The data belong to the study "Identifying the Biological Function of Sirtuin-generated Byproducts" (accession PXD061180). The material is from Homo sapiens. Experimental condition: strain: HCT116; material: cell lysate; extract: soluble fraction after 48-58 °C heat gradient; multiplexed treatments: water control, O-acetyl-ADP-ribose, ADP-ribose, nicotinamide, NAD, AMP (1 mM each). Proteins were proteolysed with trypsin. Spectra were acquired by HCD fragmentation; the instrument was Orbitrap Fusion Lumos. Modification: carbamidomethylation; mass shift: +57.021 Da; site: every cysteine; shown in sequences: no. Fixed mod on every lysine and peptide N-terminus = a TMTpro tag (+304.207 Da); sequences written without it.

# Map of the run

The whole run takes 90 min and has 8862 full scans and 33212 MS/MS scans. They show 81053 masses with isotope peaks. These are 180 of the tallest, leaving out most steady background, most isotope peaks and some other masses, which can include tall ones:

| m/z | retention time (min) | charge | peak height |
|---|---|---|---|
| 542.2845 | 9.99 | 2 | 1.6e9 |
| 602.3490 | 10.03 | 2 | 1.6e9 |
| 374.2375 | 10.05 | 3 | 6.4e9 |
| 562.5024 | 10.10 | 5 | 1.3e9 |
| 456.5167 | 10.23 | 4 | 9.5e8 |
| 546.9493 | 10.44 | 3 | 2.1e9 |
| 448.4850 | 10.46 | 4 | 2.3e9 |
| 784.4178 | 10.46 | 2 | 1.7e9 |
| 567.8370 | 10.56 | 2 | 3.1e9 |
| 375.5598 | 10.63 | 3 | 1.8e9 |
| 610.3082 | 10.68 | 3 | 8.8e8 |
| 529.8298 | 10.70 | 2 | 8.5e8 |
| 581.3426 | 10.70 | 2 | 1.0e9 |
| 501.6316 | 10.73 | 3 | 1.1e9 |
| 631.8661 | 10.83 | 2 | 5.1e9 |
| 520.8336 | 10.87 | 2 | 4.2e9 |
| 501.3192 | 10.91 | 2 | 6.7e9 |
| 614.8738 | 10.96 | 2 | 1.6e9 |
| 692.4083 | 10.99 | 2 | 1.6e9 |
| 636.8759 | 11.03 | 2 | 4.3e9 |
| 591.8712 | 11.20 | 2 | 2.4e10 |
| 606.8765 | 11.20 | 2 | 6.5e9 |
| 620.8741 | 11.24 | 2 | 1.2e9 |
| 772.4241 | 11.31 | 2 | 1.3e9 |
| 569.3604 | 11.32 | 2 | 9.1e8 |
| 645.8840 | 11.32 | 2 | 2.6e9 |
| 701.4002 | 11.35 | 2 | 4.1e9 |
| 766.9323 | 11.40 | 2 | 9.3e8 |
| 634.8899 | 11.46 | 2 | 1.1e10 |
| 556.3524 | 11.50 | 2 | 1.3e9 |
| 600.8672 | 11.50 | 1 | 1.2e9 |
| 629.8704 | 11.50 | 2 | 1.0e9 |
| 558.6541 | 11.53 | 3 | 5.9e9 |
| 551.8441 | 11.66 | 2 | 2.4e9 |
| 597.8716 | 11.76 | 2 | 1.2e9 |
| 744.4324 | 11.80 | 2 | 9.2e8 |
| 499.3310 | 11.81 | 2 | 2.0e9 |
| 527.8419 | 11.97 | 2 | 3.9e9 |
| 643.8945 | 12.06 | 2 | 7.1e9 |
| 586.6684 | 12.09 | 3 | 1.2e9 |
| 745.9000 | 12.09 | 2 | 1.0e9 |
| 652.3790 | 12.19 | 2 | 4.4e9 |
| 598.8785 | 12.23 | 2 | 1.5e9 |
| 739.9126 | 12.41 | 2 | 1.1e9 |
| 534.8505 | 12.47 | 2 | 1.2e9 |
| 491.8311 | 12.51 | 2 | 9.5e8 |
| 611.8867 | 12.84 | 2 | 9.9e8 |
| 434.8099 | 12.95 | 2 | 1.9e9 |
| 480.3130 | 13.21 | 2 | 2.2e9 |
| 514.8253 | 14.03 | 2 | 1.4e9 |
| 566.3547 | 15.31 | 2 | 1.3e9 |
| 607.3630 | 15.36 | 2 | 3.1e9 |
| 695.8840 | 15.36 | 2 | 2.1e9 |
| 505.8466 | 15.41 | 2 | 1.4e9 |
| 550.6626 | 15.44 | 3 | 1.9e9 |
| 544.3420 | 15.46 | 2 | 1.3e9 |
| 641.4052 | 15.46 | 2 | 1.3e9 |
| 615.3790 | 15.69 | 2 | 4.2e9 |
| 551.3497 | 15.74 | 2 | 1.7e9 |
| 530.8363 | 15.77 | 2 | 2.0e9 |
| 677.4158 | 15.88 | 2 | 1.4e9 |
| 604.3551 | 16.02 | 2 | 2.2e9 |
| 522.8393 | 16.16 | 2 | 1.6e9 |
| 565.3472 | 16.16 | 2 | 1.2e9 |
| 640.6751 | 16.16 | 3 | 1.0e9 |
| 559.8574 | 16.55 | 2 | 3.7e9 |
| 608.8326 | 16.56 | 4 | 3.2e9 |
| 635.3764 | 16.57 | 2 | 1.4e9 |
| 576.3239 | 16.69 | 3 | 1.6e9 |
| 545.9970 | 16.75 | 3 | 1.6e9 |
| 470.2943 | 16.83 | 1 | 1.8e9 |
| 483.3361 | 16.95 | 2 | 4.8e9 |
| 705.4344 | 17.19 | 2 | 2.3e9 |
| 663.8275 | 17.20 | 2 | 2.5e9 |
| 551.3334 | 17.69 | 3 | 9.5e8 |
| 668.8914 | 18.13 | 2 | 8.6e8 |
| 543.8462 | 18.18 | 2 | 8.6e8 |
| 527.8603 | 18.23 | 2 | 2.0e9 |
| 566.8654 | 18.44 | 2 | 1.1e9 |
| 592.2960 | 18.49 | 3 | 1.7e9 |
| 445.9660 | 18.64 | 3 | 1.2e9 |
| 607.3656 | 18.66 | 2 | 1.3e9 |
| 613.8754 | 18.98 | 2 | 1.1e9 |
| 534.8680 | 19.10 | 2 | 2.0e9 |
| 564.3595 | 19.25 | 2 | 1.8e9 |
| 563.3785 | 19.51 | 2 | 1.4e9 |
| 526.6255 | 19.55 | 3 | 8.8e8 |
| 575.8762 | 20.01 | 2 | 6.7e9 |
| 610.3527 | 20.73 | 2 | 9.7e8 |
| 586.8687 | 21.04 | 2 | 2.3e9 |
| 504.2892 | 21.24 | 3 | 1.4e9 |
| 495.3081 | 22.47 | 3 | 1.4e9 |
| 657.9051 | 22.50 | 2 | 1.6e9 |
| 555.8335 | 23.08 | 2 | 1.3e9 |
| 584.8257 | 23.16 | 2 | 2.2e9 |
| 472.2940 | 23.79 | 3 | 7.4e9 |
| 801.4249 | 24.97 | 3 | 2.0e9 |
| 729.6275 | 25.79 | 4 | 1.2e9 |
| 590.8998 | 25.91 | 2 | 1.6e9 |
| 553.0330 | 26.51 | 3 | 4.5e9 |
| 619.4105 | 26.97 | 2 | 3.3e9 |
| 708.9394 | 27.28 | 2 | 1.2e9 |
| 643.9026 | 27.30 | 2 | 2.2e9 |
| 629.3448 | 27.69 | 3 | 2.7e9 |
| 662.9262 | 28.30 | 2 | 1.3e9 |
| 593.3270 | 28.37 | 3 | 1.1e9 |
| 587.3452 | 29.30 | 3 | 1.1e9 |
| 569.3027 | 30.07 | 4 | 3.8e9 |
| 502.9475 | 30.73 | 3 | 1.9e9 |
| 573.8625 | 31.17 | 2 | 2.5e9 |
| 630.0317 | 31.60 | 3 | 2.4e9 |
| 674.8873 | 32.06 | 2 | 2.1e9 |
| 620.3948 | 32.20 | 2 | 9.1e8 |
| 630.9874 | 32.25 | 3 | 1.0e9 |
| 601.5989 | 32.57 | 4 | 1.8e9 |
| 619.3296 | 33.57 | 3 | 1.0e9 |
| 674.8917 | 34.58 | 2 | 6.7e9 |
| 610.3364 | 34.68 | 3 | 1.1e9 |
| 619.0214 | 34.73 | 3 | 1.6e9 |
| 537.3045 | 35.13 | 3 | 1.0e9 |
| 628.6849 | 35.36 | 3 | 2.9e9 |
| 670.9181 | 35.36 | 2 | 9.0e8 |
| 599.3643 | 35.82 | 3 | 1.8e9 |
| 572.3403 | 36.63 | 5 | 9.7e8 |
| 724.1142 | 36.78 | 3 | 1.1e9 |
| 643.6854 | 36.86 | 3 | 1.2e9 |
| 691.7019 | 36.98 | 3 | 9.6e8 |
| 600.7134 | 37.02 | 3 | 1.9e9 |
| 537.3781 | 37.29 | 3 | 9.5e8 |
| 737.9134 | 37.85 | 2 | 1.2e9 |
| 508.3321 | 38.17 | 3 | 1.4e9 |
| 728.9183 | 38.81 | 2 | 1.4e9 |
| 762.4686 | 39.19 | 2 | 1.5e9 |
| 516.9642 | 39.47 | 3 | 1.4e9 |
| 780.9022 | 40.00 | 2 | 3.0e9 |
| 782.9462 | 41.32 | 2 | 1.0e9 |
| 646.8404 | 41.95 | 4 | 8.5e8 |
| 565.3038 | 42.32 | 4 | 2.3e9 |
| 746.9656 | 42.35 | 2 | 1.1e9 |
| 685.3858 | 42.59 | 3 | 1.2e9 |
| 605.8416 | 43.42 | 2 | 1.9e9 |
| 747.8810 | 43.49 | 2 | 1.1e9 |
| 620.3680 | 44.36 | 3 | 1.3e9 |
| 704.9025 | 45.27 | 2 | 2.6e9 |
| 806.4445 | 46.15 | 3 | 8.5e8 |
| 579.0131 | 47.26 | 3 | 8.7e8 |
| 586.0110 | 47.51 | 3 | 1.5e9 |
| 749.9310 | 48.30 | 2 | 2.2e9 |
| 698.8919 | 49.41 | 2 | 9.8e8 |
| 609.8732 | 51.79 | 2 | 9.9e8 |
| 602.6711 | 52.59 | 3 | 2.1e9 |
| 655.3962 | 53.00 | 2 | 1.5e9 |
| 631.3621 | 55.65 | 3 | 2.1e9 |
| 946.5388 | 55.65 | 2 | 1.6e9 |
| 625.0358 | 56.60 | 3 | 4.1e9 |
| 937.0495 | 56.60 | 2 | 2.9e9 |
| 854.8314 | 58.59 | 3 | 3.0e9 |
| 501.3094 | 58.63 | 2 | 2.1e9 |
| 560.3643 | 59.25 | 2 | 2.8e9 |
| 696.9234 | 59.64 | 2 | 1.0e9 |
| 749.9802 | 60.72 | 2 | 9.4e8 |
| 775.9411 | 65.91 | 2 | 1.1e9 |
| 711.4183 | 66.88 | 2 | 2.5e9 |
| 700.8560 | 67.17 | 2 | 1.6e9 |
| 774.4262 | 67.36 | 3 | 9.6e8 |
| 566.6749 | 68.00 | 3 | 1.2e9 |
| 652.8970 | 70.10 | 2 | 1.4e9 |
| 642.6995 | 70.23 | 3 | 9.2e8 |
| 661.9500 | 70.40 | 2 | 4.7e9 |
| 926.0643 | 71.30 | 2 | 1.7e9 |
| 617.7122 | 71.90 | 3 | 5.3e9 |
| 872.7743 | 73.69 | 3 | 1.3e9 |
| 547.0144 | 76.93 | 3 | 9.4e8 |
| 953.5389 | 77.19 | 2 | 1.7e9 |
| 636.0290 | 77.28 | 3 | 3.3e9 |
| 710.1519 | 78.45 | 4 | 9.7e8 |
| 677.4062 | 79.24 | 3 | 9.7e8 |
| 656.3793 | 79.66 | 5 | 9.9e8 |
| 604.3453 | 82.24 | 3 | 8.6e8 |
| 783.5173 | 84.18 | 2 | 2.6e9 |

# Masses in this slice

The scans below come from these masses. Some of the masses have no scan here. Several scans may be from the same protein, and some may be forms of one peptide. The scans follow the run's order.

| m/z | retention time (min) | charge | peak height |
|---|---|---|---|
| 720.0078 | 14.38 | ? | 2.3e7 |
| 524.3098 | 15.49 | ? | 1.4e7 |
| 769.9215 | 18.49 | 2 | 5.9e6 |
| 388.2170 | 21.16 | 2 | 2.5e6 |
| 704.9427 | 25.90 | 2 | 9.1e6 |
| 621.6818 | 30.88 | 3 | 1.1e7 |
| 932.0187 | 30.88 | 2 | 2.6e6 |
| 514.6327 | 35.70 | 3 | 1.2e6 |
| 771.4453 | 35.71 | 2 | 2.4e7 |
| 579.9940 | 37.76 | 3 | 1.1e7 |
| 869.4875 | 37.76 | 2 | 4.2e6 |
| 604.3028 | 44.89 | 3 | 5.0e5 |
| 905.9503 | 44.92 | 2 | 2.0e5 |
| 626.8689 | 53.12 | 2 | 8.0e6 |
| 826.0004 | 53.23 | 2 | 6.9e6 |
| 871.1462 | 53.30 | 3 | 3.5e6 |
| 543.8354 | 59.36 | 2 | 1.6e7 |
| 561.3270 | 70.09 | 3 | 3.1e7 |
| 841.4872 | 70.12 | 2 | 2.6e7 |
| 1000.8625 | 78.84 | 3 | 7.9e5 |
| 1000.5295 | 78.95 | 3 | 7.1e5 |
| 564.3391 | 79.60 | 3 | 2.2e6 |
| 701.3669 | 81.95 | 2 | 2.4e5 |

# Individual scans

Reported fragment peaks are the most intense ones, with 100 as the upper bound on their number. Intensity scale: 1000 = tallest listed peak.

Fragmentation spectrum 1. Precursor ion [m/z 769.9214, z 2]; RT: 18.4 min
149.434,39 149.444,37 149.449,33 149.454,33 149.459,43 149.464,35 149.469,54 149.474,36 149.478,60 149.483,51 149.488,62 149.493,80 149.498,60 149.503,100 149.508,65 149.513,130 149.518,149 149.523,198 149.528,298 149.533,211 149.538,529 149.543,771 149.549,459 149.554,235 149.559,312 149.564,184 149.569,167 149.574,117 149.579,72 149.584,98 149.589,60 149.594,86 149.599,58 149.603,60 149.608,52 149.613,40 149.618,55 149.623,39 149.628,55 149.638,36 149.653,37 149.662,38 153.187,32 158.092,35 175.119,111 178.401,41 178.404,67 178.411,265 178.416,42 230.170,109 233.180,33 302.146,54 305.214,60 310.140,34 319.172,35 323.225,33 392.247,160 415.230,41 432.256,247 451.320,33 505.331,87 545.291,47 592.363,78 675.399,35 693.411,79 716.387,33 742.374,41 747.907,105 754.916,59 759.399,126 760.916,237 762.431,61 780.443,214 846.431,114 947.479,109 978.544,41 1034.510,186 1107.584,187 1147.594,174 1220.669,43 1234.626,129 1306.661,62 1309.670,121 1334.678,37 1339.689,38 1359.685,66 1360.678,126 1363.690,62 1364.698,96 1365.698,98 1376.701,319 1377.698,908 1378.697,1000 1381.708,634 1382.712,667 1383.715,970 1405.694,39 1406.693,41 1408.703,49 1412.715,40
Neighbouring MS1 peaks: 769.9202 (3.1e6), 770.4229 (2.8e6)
Candidate sequences:
1. SLSTSPTELGSR, near certain, 99%
Annotated peaks:
ion	m/z
y4	432.256
precursor-18^2	760.916
b5	780.443
b8	1107.584
y10	1034.510
y11	1147.594
b1	392.247
y7	759.399
y8	846.431
y1	175.119
y9	947.479
b2	505.331
b4	693.411
b3	592.363
b5-18	762.431
intact tag	305.214
y3-17	302.146
b9	1220.669
y4-17	415.230
b7	978.544
y7-17	742.374
y3	319.172
y1-17	158.092
b4-18	675.399

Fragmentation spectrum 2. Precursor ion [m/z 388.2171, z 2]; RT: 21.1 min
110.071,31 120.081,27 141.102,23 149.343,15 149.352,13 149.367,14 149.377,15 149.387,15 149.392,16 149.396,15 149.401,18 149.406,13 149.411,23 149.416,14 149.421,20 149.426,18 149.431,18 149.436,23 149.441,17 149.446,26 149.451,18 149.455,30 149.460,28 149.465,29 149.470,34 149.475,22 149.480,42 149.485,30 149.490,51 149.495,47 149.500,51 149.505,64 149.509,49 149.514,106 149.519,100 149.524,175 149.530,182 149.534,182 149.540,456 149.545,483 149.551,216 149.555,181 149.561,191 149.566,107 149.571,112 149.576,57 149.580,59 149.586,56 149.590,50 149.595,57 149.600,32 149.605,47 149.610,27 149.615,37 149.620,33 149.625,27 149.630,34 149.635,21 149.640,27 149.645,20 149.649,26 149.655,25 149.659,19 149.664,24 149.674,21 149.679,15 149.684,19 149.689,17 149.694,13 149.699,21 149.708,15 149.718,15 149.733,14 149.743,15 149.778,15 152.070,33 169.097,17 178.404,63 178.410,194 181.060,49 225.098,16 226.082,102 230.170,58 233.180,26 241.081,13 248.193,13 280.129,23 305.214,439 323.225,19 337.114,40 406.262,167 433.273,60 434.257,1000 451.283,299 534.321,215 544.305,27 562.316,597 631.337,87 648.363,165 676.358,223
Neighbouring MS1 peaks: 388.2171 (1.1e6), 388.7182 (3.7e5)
Candidate sequences: unknown

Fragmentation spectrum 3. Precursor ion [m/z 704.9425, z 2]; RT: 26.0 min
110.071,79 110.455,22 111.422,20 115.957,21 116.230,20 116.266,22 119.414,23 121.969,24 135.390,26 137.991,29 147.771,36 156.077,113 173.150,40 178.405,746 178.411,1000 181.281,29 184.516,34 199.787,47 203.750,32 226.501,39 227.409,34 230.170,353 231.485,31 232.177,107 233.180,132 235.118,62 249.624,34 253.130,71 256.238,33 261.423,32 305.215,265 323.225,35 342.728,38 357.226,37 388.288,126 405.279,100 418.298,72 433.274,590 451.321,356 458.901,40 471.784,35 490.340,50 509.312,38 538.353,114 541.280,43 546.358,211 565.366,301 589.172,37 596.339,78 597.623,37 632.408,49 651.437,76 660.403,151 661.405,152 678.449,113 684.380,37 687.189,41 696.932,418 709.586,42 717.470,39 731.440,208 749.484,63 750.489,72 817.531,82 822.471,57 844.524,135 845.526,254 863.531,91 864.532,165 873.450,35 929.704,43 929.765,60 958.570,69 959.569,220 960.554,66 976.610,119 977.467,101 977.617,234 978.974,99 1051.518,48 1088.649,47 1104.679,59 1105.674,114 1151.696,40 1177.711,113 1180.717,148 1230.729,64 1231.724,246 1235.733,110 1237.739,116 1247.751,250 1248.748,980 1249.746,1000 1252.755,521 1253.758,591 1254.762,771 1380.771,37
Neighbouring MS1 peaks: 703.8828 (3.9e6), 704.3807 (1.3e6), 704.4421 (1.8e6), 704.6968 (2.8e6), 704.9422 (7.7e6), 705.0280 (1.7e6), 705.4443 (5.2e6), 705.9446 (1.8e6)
Candidate sequences:
1. QLNALNK, near certain, 99%
Annotated peaks:
ion	m/z
b1	433.274
y1	451.321
y2	565.366
intact tag	305.215
b2	546.358
b4	731.440
b3	660.403
b5	844.524
y6	976.610
y3	678.449
a1	405.279
y5	863.531
b6	958.570
y4	749.484
a3	632.408

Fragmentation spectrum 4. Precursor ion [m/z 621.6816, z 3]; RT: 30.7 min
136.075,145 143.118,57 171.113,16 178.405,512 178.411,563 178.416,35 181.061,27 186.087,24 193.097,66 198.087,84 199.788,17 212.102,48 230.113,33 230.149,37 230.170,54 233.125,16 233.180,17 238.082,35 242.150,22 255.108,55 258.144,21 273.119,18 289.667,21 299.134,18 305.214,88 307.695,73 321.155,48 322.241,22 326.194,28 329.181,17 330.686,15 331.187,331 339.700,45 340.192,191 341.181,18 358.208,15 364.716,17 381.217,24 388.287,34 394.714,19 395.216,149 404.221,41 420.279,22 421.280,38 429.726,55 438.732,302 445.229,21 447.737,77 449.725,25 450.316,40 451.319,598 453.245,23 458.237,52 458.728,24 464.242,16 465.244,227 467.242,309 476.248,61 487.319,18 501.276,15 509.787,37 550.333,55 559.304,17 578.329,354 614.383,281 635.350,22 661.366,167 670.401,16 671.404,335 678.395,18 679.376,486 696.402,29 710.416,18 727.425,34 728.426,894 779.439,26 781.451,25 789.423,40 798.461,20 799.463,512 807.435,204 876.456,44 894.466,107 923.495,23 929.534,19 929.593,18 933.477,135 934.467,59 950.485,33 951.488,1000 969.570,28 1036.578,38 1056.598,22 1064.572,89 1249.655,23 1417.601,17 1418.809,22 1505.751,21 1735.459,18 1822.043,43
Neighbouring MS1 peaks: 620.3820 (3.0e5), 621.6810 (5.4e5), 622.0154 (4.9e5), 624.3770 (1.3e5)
Candidate sequences:
1. CLTQSGIAGGYK, near certain, 99%
Annotated peaks:
ion	m/z
b6	951.488
y4	728.426
y1	451.319
y5	799.463
b3	679.376
b2	578.329
y3	671.404
y2	614.383
b1	465.244
b4	807.435
b3-18	661.366
Y immonium	136.075
b6-18	933.477
b5	894.466
b7	1064.572
intact tag	305.214
y2^2	307.695
b6-17	934.467
int GI-28	143.118
int QSG-18	255.108
a2	550.333
int TQ-18	212.102
b5-18	876.456
b4-18	789.423
a7	1036.578
int TQ	230.113
y7	969.570
a4	779.439
int AGG	186.087
b10	1249.655
a6	923.495
int GIA	242.150
y8	1056.598
int SGI	258.144
int QSG	273.119
y4-18	710.416
y4^2	364.716
int SGIA	329.181
int GI	171.113

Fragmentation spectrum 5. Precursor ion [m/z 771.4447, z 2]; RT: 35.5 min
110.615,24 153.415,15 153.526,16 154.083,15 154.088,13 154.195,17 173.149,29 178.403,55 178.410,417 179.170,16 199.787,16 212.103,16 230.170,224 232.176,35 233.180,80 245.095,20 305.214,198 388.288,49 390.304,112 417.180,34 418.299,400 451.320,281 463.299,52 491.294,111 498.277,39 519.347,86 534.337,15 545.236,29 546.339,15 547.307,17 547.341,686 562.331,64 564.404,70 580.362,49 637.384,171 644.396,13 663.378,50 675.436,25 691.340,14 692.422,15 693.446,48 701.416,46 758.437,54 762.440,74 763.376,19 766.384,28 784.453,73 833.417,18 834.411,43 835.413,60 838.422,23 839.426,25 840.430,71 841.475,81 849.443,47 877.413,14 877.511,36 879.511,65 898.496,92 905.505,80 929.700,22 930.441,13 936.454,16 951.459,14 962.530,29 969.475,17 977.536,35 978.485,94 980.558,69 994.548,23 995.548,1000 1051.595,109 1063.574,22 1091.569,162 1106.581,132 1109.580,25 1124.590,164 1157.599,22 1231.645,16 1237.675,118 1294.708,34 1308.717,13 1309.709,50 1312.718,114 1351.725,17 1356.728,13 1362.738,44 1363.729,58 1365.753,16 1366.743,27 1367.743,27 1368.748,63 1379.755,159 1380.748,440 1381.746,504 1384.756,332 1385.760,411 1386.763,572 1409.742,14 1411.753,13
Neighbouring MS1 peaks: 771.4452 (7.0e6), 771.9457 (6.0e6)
Candidate sequences:
1. LEPGGFGEK, near certain, 99%
Annotated peaks:
ion	m/z
y7	995.548
b2	547.341
b1	418.299
y1	451.320
intact tag	305.214
y3	637.384
y8	1124.590
b8	1091.569
y8-18	1106.581
a1	390.304
y6	898.496
a2	519.347
y5	841.475
b6	905.505
precursor-18^2	762.440
y4	784.453
b5	758.437
y2	580.362
b4	701.416
y7^2	498.277
a6	877.511
y7-18	977.536
int PGGFGE	545.236
b7	962.530
a8	1063.574
int PGG	212.103
b3	644.396

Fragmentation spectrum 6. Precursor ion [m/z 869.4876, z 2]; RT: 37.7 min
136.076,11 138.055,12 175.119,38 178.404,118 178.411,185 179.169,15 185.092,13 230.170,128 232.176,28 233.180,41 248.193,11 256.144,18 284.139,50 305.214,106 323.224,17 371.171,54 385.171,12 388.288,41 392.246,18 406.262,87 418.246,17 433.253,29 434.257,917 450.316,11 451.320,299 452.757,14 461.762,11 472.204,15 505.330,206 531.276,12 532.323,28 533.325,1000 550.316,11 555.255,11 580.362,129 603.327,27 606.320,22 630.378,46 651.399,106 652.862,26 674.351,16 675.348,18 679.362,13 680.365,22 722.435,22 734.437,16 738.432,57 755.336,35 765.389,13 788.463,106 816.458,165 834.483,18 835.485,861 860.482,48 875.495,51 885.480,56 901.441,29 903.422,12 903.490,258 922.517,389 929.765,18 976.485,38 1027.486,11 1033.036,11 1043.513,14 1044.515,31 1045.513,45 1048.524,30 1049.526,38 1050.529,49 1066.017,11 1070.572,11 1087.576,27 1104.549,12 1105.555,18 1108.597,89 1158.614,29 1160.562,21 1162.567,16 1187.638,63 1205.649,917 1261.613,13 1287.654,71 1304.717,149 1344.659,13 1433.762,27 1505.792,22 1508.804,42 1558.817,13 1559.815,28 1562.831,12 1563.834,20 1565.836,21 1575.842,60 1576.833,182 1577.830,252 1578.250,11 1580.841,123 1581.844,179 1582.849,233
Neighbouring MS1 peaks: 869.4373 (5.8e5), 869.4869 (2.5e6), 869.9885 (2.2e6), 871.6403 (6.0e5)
Candidate sequences:
1. EVPWSPSAEK, near certain, 99%
Annotated peaks:
ion	m/z
b2	533.325
y8	1205.649
b1	434.257
y5	835.485
y6	922.517
y1	451.320
b5	903.490
a2	505.330
b4	816.458
y9	1304.717
y2	580.362
intact tag	305.214
y3	651.399
a4	788.463
y7	1108.597
a1	406.262
b9	1287.654
y8-18	1187.638
y4	738.432
b5-18	885.480
int PWS	371.171
a5	875.495
int PW	284.139
precursor-18^2	860.482
b3	630.378
b8	1158.614
b7	1087.576
y8^2	603.327
y9^2	652.862
int PW-28	256.144
y5^2	418.246
y6-18^2	452.757
int SP	185.092
int PSAE	385.171
y6^2	461.762
int PWSPS	555.255

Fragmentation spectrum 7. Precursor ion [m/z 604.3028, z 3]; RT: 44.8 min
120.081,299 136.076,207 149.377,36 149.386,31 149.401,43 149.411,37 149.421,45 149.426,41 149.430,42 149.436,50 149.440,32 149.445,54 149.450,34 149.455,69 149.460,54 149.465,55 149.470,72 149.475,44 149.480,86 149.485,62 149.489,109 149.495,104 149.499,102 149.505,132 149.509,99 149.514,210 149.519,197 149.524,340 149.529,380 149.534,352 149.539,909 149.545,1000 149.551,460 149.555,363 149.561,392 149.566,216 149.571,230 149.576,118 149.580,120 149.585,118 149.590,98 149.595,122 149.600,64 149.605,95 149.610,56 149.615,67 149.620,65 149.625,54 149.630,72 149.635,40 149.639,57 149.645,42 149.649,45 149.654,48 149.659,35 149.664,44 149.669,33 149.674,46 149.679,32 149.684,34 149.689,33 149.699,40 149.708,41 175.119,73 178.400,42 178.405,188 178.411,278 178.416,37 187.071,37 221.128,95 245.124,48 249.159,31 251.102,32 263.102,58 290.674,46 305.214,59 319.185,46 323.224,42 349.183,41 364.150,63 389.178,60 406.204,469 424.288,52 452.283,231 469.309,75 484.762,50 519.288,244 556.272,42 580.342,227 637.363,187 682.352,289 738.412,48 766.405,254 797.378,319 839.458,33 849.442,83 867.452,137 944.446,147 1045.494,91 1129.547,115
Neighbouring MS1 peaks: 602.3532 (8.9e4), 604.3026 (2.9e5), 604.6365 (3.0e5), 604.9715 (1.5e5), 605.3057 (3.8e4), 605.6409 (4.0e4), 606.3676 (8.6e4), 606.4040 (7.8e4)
Candidate sequences:
1. FQGETFDYIGSSR, near certain, 99%
Annotated peaks:
ion	m/z
y4	406.204
y7	797.378
F immonium	120.081
y6	682.352
b4	766.405
y5	519.288
b1	452.283
b2	580.342
Y immonium	136.076
b3	637.363
y8	944.446
b5	867.452
b7	1129.547
y9	1045.494
b5-18	849.442
y1	175.119
int TFD	364.150
y4-17	389.178
intact tag	305.214
a1	424.288
a4	738.412
y2-17	245.124
y3	349.183
a5	839.458

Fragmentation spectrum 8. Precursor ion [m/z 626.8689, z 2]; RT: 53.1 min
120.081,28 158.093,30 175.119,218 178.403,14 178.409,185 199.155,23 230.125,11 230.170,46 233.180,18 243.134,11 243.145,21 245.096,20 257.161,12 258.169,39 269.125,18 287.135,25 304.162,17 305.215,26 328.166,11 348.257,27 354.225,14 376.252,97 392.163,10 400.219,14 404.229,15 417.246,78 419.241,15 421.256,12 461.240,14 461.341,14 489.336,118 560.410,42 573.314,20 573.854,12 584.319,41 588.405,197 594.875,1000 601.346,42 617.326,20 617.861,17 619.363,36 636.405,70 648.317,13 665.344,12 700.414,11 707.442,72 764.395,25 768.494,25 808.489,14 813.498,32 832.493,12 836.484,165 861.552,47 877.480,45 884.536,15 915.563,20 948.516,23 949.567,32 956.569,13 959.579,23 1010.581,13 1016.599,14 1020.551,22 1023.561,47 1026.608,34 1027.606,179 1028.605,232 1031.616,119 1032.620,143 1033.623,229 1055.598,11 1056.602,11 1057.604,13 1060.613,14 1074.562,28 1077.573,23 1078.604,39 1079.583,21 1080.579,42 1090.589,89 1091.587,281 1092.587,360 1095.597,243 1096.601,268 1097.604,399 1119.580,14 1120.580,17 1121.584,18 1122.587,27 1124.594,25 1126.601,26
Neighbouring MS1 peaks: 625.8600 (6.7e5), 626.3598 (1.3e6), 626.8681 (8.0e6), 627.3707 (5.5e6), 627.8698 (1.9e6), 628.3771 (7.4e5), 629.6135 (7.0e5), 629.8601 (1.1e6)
Candidate sequences:
1. ALFAEIER, very likely, 90%
Annotated peaks:
ion	m/z
y1	175.119
b5	836.484
b2	489.336
b1	376.252
y3	417.246
b4	707.442
b3	636.405
y7	877.480
b7	1078.604
b6	949.567
y1-17	158.093
F immonium	120.081
a1	348.257
intact tag	305.215
y2-17	287.135
y6	764.395
y5	617.326
y2	304.162
precursor-18^2	617.861
y3-17	400.219
a5	808.489
a2	461.341

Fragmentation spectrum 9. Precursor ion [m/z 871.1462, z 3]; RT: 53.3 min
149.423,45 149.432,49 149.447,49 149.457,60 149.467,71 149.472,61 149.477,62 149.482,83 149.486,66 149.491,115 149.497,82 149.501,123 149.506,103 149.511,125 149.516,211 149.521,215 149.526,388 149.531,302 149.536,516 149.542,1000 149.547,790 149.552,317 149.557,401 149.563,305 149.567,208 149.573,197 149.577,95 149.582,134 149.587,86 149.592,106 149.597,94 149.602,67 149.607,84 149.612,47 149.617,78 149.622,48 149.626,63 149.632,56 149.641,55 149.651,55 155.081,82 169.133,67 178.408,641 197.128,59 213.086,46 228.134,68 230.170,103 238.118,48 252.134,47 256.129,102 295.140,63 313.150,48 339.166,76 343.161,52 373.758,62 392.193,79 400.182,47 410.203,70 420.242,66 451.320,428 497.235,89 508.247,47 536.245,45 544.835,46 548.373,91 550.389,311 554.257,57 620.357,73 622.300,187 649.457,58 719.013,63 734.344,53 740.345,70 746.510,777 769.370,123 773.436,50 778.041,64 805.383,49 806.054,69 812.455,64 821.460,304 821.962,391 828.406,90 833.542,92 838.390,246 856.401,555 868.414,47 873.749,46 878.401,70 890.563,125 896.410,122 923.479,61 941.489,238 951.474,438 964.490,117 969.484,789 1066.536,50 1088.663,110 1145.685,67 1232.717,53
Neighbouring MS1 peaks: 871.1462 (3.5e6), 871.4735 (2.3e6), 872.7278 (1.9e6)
Candidate sequences:
1. DSDFSLPPGSASGPTGSPVVK isolated at M+1, very likely, 90%
Annotated peaks:
ion	m/z
b6	969.484
y4	746.510
b5	856.401
b6-18	951.474
y1	451.320
y15^2+i	821.962
y2	550.389
y15^2	821.460
b5-18	838.390
a6	941.489
b3	622.300
y6	890.563
b4	769.370
y8	1088.663
int GPT	256.129
y5	833.542
a5	828.406
int PPGSAS	497.235
int PPGS	339.166
int PPGSA	410.203
y9	1145.685
b1	420.242
y15-18^2	812.455
y4^2	373.758
y3	649.457
y10	1232.717
int SGPT	343.161
b7	1066.536
int PGSA	313.150
int GPT-18	238.118
int PPG	252.134
int PGSAS	400.182
y8^2	544.835

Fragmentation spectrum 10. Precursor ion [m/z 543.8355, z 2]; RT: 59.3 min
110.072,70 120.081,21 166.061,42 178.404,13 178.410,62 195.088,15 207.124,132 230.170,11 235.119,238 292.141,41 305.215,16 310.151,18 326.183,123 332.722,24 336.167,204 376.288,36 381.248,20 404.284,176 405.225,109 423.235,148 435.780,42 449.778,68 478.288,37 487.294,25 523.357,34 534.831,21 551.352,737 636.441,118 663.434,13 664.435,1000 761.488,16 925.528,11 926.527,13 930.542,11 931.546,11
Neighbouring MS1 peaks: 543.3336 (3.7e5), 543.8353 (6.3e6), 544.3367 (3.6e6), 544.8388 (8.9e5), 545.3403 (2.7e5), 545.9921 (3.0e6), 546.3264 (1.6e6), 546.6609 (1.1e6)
Candidate sequences:
1. VFIPHGL, near certain, 99%
Annotated peaks:
ion	m/z
b3	664.435
b2	551.352
int PH	235.119
b1	404.284
y4	423.235
int PH-28	207.124
y3	326.183
a3	636.441
y4-18	405.225
H immonium	110.072
b5^2	449.778
int PHG	292.141
b6^2	478.288
a1	376.288
a2	523.357
F immonium	120.081
precursor-18^2	534.831
intact tag	305.215
b4	761.488
int HG	195.088

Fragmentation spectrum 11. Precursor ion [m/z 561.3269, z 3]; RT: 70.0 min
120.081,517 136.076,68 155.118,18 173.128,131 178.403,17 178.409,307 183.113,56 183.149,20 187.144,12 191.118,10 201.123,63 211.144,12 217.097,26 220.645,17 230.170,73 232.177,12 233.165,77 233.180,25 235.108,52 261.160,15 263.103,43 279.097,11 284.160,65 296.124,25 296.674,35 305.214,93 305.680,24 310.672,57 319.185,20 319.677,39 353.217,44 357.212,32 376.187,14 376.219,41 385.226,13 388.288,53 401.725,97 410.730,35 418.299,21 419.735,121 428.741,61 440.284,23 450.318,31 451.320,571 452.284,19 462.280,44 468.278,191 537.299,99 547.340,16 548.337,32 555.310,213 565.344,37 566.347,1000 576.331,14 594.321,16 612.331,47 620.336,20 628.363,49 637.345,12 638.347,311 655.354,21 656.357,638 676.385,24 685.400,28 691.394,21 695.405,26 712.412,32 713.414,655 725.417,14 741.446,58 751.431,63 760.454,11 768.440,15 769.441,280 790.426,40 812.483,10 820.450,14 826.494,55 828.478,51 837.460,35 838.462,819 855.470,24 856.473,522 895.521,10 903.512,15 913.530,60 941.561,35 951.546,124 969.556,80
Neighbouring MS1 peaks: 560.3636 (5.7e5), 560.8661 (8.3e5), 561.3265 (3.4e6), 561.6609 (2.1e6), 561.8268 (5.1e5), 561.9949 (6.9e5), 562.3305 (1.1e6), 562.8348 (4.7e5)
Candidate sequences:
1. YSTLSLFDK, near certain, 99%
Annotated peaks:
ion	m/z
y2	566.347
b5-18	838.462
y3	713.414
b3	656.357
y1	451.320
b5	856.473
F immonium	120.081
b3-18	638.347
b4	769.441
b2	555.310
b1	468.278
int LS-28	173.128
b6-18	951.546
b2-18	537.299
intact tag	305.214
b6	969.556
int LF-28	233.165
Y immonium	136.076
b4-18	751.431
int LS	201.123
y5	913.530
a4	741.446
int LS-18	183.113
y4	826.494
int FD-28	235.108
a5	828.478
a3	628.363
int FD	263.103
a6	941.561
y3^2	357.212
y2-18	548.337
y3-18	695.405
a1	440.284
int LF	261.160
int LFD	376.187
y5-18	895.521

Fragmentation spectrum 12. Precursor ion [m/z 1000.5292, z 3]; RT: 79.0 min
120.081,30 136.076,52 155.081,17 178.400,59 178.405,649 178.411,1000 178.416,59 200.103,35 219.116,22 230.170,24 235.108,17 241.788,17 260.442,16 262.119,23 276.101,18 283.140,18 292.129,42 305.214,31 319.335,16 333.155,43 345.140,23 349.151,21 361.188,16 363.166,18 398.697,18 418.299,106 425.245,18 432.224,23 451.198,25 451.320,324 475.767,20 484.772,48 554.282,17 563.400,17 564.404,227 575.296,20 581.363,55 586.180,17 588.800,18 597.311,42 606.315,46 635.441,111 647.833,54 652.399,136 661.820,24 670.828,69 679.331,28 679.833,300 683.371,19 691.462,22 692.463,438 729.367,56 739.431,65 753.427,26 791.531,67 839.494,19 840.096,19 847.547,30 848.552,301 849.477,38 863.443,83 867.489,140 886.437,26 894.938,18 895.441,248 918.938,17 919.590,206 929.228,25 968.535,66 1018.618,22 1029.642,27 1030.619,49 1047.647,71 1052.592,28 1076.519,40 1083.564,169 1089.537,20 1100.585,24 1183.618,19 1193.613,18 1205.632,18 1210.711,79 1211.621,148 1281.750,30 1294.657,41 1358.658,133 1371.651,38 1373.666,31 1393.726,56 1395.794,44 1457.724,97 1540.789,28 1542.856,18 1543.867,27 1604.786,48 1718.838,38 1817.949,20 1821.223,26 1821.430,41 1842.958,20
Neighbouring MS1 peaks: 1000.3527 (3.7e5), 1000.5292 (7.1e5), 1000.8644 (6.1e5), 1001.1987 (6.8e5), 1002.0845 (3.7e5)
Candidate sequences:
1. IYASQTDQM[Oxidation]VFNAYQAGVGALK, near certain, 99%
Annotated peaks:
ion	m/z
y4	692.463
y1	451.320
y6	848.552
y2	564.404
y7	919.590
b7	1083.564
b8	1211.621
b5	867.489
b3	652.399
b9	1358.658
y3	635.441
b1	418.299
b10	1457.724
y9	1210.711
y8	1047.647
y5	791.531
b6	968.535
b4	739.431
b10-64	1393.726
b2	581.363
Y immonium	136.076
y8-17	1030.619
b11	1604.786
y11	1395.794
int FNA	333.155
int YQ	292.129
b9-64	1294.657
b12	1718.838
b5-18	849.477
int QA	200.103
intact tag	305.214
y10	1281.750
F immonium	120.081
b11-64	1540.789
y12+i	1543.867
int QTD	345.140
int FN	262.119
int VFNA	432.224
int NAY	349.151
a5	839.494
int QM[Oxidation]	276.101
int AYQ	363.166
y12	1542.856
b8-18	1193.613
int YA	235.108
int VFN	361.188

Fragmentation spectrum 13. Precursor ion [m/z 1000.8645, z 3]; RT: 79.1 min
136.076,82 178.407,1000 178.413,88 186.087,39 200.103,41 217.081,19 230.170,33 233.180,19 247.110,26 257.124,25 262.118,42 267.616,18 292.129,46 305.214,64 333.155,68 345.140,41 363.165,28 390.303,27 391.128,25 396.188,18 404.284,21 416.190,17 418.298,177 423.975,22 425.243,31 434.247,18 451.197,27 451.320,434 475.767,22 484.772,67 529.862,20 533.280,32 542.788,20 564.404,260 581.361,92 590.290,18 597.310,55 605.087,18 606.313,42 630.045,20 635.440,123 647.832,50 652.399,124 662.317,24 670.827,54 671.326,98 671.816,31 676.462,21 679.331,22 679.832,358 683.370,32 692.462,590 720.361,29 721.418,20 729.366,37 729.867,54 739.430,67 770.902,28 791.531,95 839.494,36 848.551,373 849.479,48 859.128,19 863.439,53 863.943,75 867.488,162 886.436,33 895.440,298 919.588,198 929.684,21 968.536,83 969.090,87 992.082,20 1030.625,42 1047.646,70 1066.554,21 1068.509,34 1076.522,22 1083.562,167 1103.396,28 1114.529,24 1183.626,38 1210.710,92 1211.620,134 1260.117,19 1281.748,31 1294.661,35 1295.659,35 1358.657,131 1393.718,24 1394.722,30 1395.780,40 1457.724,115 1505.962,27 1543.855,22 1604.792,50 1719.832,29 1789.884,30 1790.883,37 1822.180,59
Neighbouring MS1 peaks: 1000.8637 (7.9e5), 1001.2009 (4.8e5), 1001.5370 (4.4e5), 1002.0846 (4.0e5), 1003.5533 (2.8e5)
Candidate sequences:
1. IYASQTDQM[Oxidation]VFNAYQAGVGALK isolated at M+1, near certain, 99%
Annotated peaks:
ion	m/z
y4	692.462
y1	451.320
y6	848.551
y2	564.404
y7	919.588
b1	418.298
b7	1083.562
b5	867.488
b8	1211.620
b9	1358.657
b3	652.399
y3	635.440
b10	1457.724
y5	791.531
y9	1210.710
b2	581.361
b6	968.536
Y immonium	136.076
y8	1047.646
int FNA	333.155
b4	739.430
intact tag	305.214
b11	1604.792
b5-18	849.479
int YQ	292.129
y8-17	1030.625
int FN	262.118
int QTD	345.140
int QA	200.103
y11	1395.780
int NA	186.087
a8	1183.626
b13+i	1790.883
a5	839.494
b9-64+i	1295.659
b9-64	1294.661
y10	1281.748
b10-64+i	1394.722
b13	1789.884
int AYQ	363.165
a1	390.303
int M[Oxidation]V	247.110
int DQM[Oxidation]	391.128
int QAG	257.124
b10-64	1393.718
b4-18	721.418
int TD	217.081

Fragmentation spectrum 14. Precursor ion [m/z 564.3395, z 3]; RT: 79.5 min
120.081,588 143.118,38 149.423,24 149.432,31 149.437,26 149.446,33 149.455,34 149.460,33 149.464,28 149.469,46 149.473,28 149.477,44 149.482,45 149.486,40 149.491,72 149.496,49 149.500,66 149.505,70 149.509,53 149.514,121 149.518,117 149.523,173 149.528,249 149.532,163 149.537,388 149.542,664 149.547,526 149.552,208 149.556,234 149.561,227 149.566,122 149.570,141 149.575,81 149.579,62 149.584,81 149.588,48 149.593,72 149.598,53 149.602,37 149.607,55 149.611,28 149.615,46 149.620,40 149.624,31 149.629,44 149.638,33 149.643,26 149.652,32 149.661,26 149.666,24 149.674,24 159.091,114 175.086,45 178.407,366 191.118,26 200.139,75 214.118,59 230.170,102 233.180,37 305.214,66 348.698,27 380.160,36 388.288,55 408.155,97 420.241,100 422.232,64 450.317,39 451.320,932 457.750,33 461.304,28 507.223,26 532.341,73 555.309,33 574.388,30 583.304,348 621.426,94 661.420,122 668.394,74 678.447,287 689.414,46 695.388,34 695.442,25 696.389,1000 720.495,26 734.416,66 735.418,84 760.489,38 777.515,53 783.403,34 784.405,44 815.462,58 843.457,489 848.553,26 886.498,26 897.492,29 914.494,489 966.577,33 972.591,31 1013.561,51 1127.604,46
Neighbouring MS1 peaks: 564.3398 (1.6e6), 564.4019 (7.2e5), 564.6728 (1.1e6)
Candidate sequences:
1. DYLFAVNIK, near certain, 99%
Annotated peaks:
ion	m/z
b3	696.389
y1	451.320
F immonium	120.081
b4	843.457
b5	914.494
b2	583.304
y3	678.447
y3-17	661.420
b1	420.241
a3	668.394
intact tag	305.214
int VN	214.118
a4	815.462
y4	777.515
b6	1013.561
b7	1127.604
y4-17	760.489
a2	555.309
a5	886.498
y5	848.553

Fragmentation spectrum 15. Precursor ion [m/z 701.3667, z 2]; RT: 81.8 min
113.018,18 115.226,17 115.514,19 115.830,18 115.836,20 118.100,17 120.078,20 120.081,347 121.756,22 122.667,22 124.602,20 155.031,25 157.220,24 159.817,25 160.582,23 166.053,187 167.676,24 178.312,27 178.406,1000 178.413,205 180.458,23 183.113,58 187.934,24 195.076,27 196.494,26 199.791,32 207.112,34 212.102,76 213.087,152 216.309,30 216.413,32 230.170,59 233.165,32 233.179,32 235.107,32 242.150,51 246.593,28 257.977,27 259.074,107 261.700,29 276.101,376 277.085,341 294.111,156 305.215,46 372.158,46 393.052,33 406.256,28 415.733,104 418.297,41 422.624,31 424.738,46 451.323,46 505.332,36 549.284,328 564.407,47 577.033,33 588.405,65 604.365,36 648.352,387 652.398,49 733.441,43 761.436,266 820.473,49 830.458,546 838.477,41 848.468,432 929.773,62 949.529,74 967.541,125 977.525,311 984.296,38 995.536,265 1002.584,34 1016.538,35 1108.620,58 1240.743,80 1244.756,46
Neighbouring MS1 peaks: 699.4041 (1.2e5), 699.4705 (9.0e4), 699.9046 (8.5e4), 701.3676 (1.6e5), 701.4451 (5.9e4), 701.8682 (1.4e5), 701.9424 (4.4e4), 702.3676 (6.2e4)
Candidate sequences:
1. EDVLSFIQM[Oxidation], near certain, 99%
Annotated peaks:
ion	m/z
b5-18	830.458
b5	848.468
b3	648.352
y2-18	276.101
F immonium	120.081
y2-17	277.085
b2	549.284
b6-18	977.525
b4	761.436
b6	995.536
y1	166.053
y2	294.111
a6	967.541
b7	1108.620
int IQ	242.150
a5	820.473
intact tag	305.215
a4	733.441
int SF-28	207.112
int SF	235.107

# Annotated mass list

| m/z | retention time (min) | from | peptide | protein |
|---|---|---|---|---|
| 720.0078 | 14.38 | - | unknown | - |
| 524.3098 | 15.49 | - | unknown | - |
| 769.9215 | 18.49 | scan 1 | SLSTSPTELGSR | PRRC2B |
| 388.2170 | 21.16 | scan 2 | unknown | - |
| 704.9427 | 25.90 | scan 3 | QLNALNK | MACF1 (or a close relative) |
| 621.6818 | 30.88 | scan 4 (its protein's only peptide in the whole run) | CLTQSGIAGGYK | SRI (rests on one peptide) |
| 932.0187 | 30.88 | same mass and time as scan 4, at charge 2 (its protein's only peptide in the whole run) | CLTQSGIAGGYK | SRI (rests on one peptide) |
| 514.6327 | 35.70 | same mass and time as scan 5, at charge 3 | LEPGGFGEK | PRRC2B |
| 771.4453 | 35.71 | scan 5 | LEPGGFGEK | PRRC2B |
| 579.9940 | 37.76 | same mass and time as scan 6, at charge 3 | EVPWSPSAEK | PRRC2B |
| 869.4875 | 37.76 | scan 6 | EVPWSPSAEK | PRRC2B |
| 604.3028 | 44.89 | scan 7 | FQGETFDYIGSSR | NCSTN |
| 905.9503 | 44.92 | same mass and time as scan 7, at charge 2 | FQGETFDYIGSSR | NCSTN |
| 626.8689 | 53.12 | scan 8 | ALFAEIER | MACF1 |
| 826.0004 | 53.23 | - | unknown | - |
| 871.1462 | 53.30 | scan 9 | DSDFSLPPGSASGPTGSPVVK isolated at M+1 | PRRC2B |
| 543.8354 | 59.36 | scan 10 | VFIPHGL | HPRT1 |
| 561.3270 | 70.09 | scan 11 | YSTLSLFDK | PRRC2B |
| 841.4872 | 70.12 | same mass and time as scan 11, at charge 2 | YSTLSLFDK | PRRC2B |
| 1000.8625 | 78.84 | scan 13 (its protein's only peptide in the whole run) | IYASQTDQM[Oxidation]VFNAYQAGVGALK isolated at M+1 | CHMP7 (rests on one peptide) |
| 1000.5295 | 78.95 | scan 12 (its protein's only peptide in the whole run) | IYASQTDQM[Oxidation]VFNAYQAGVGALK | CHMP7 (rests on one peptide) |
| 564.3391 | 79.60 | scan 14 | DYLFAVNIK | CMTR1 |
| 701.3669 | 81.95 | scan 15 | EDVLSFIQM[Oxidation] | CMTR1 |

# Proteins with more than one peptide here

- Scans 1, 5, 6, 9 and 11: 5 peptides of Protein PRRC2B (PRRC2B, Q5JSZ5). These scans cover residues 18-26, 222-233, 552-561, 1435-1443 and 1792-1812 of its 2229 residues.
- Scans 3 and 8: 2 peptides of Microtubule-actin cross-linking factor 1, isoforms 1/2/3/4/5 (MACF1, Q9UPN3). These scans cover residues 1321-1328 and 1510-1516 of its 7388 residues. 1 of the peptides could also come from a close relative.
- Scans 14 and 15: 2 peptides of Cap-specific mRNA (nucleoside-2'-O-)-methyltransferase 1 (CMTR1, Q8N1G2). These scans cover residues 458-466 and 824-832 of its 835 residues.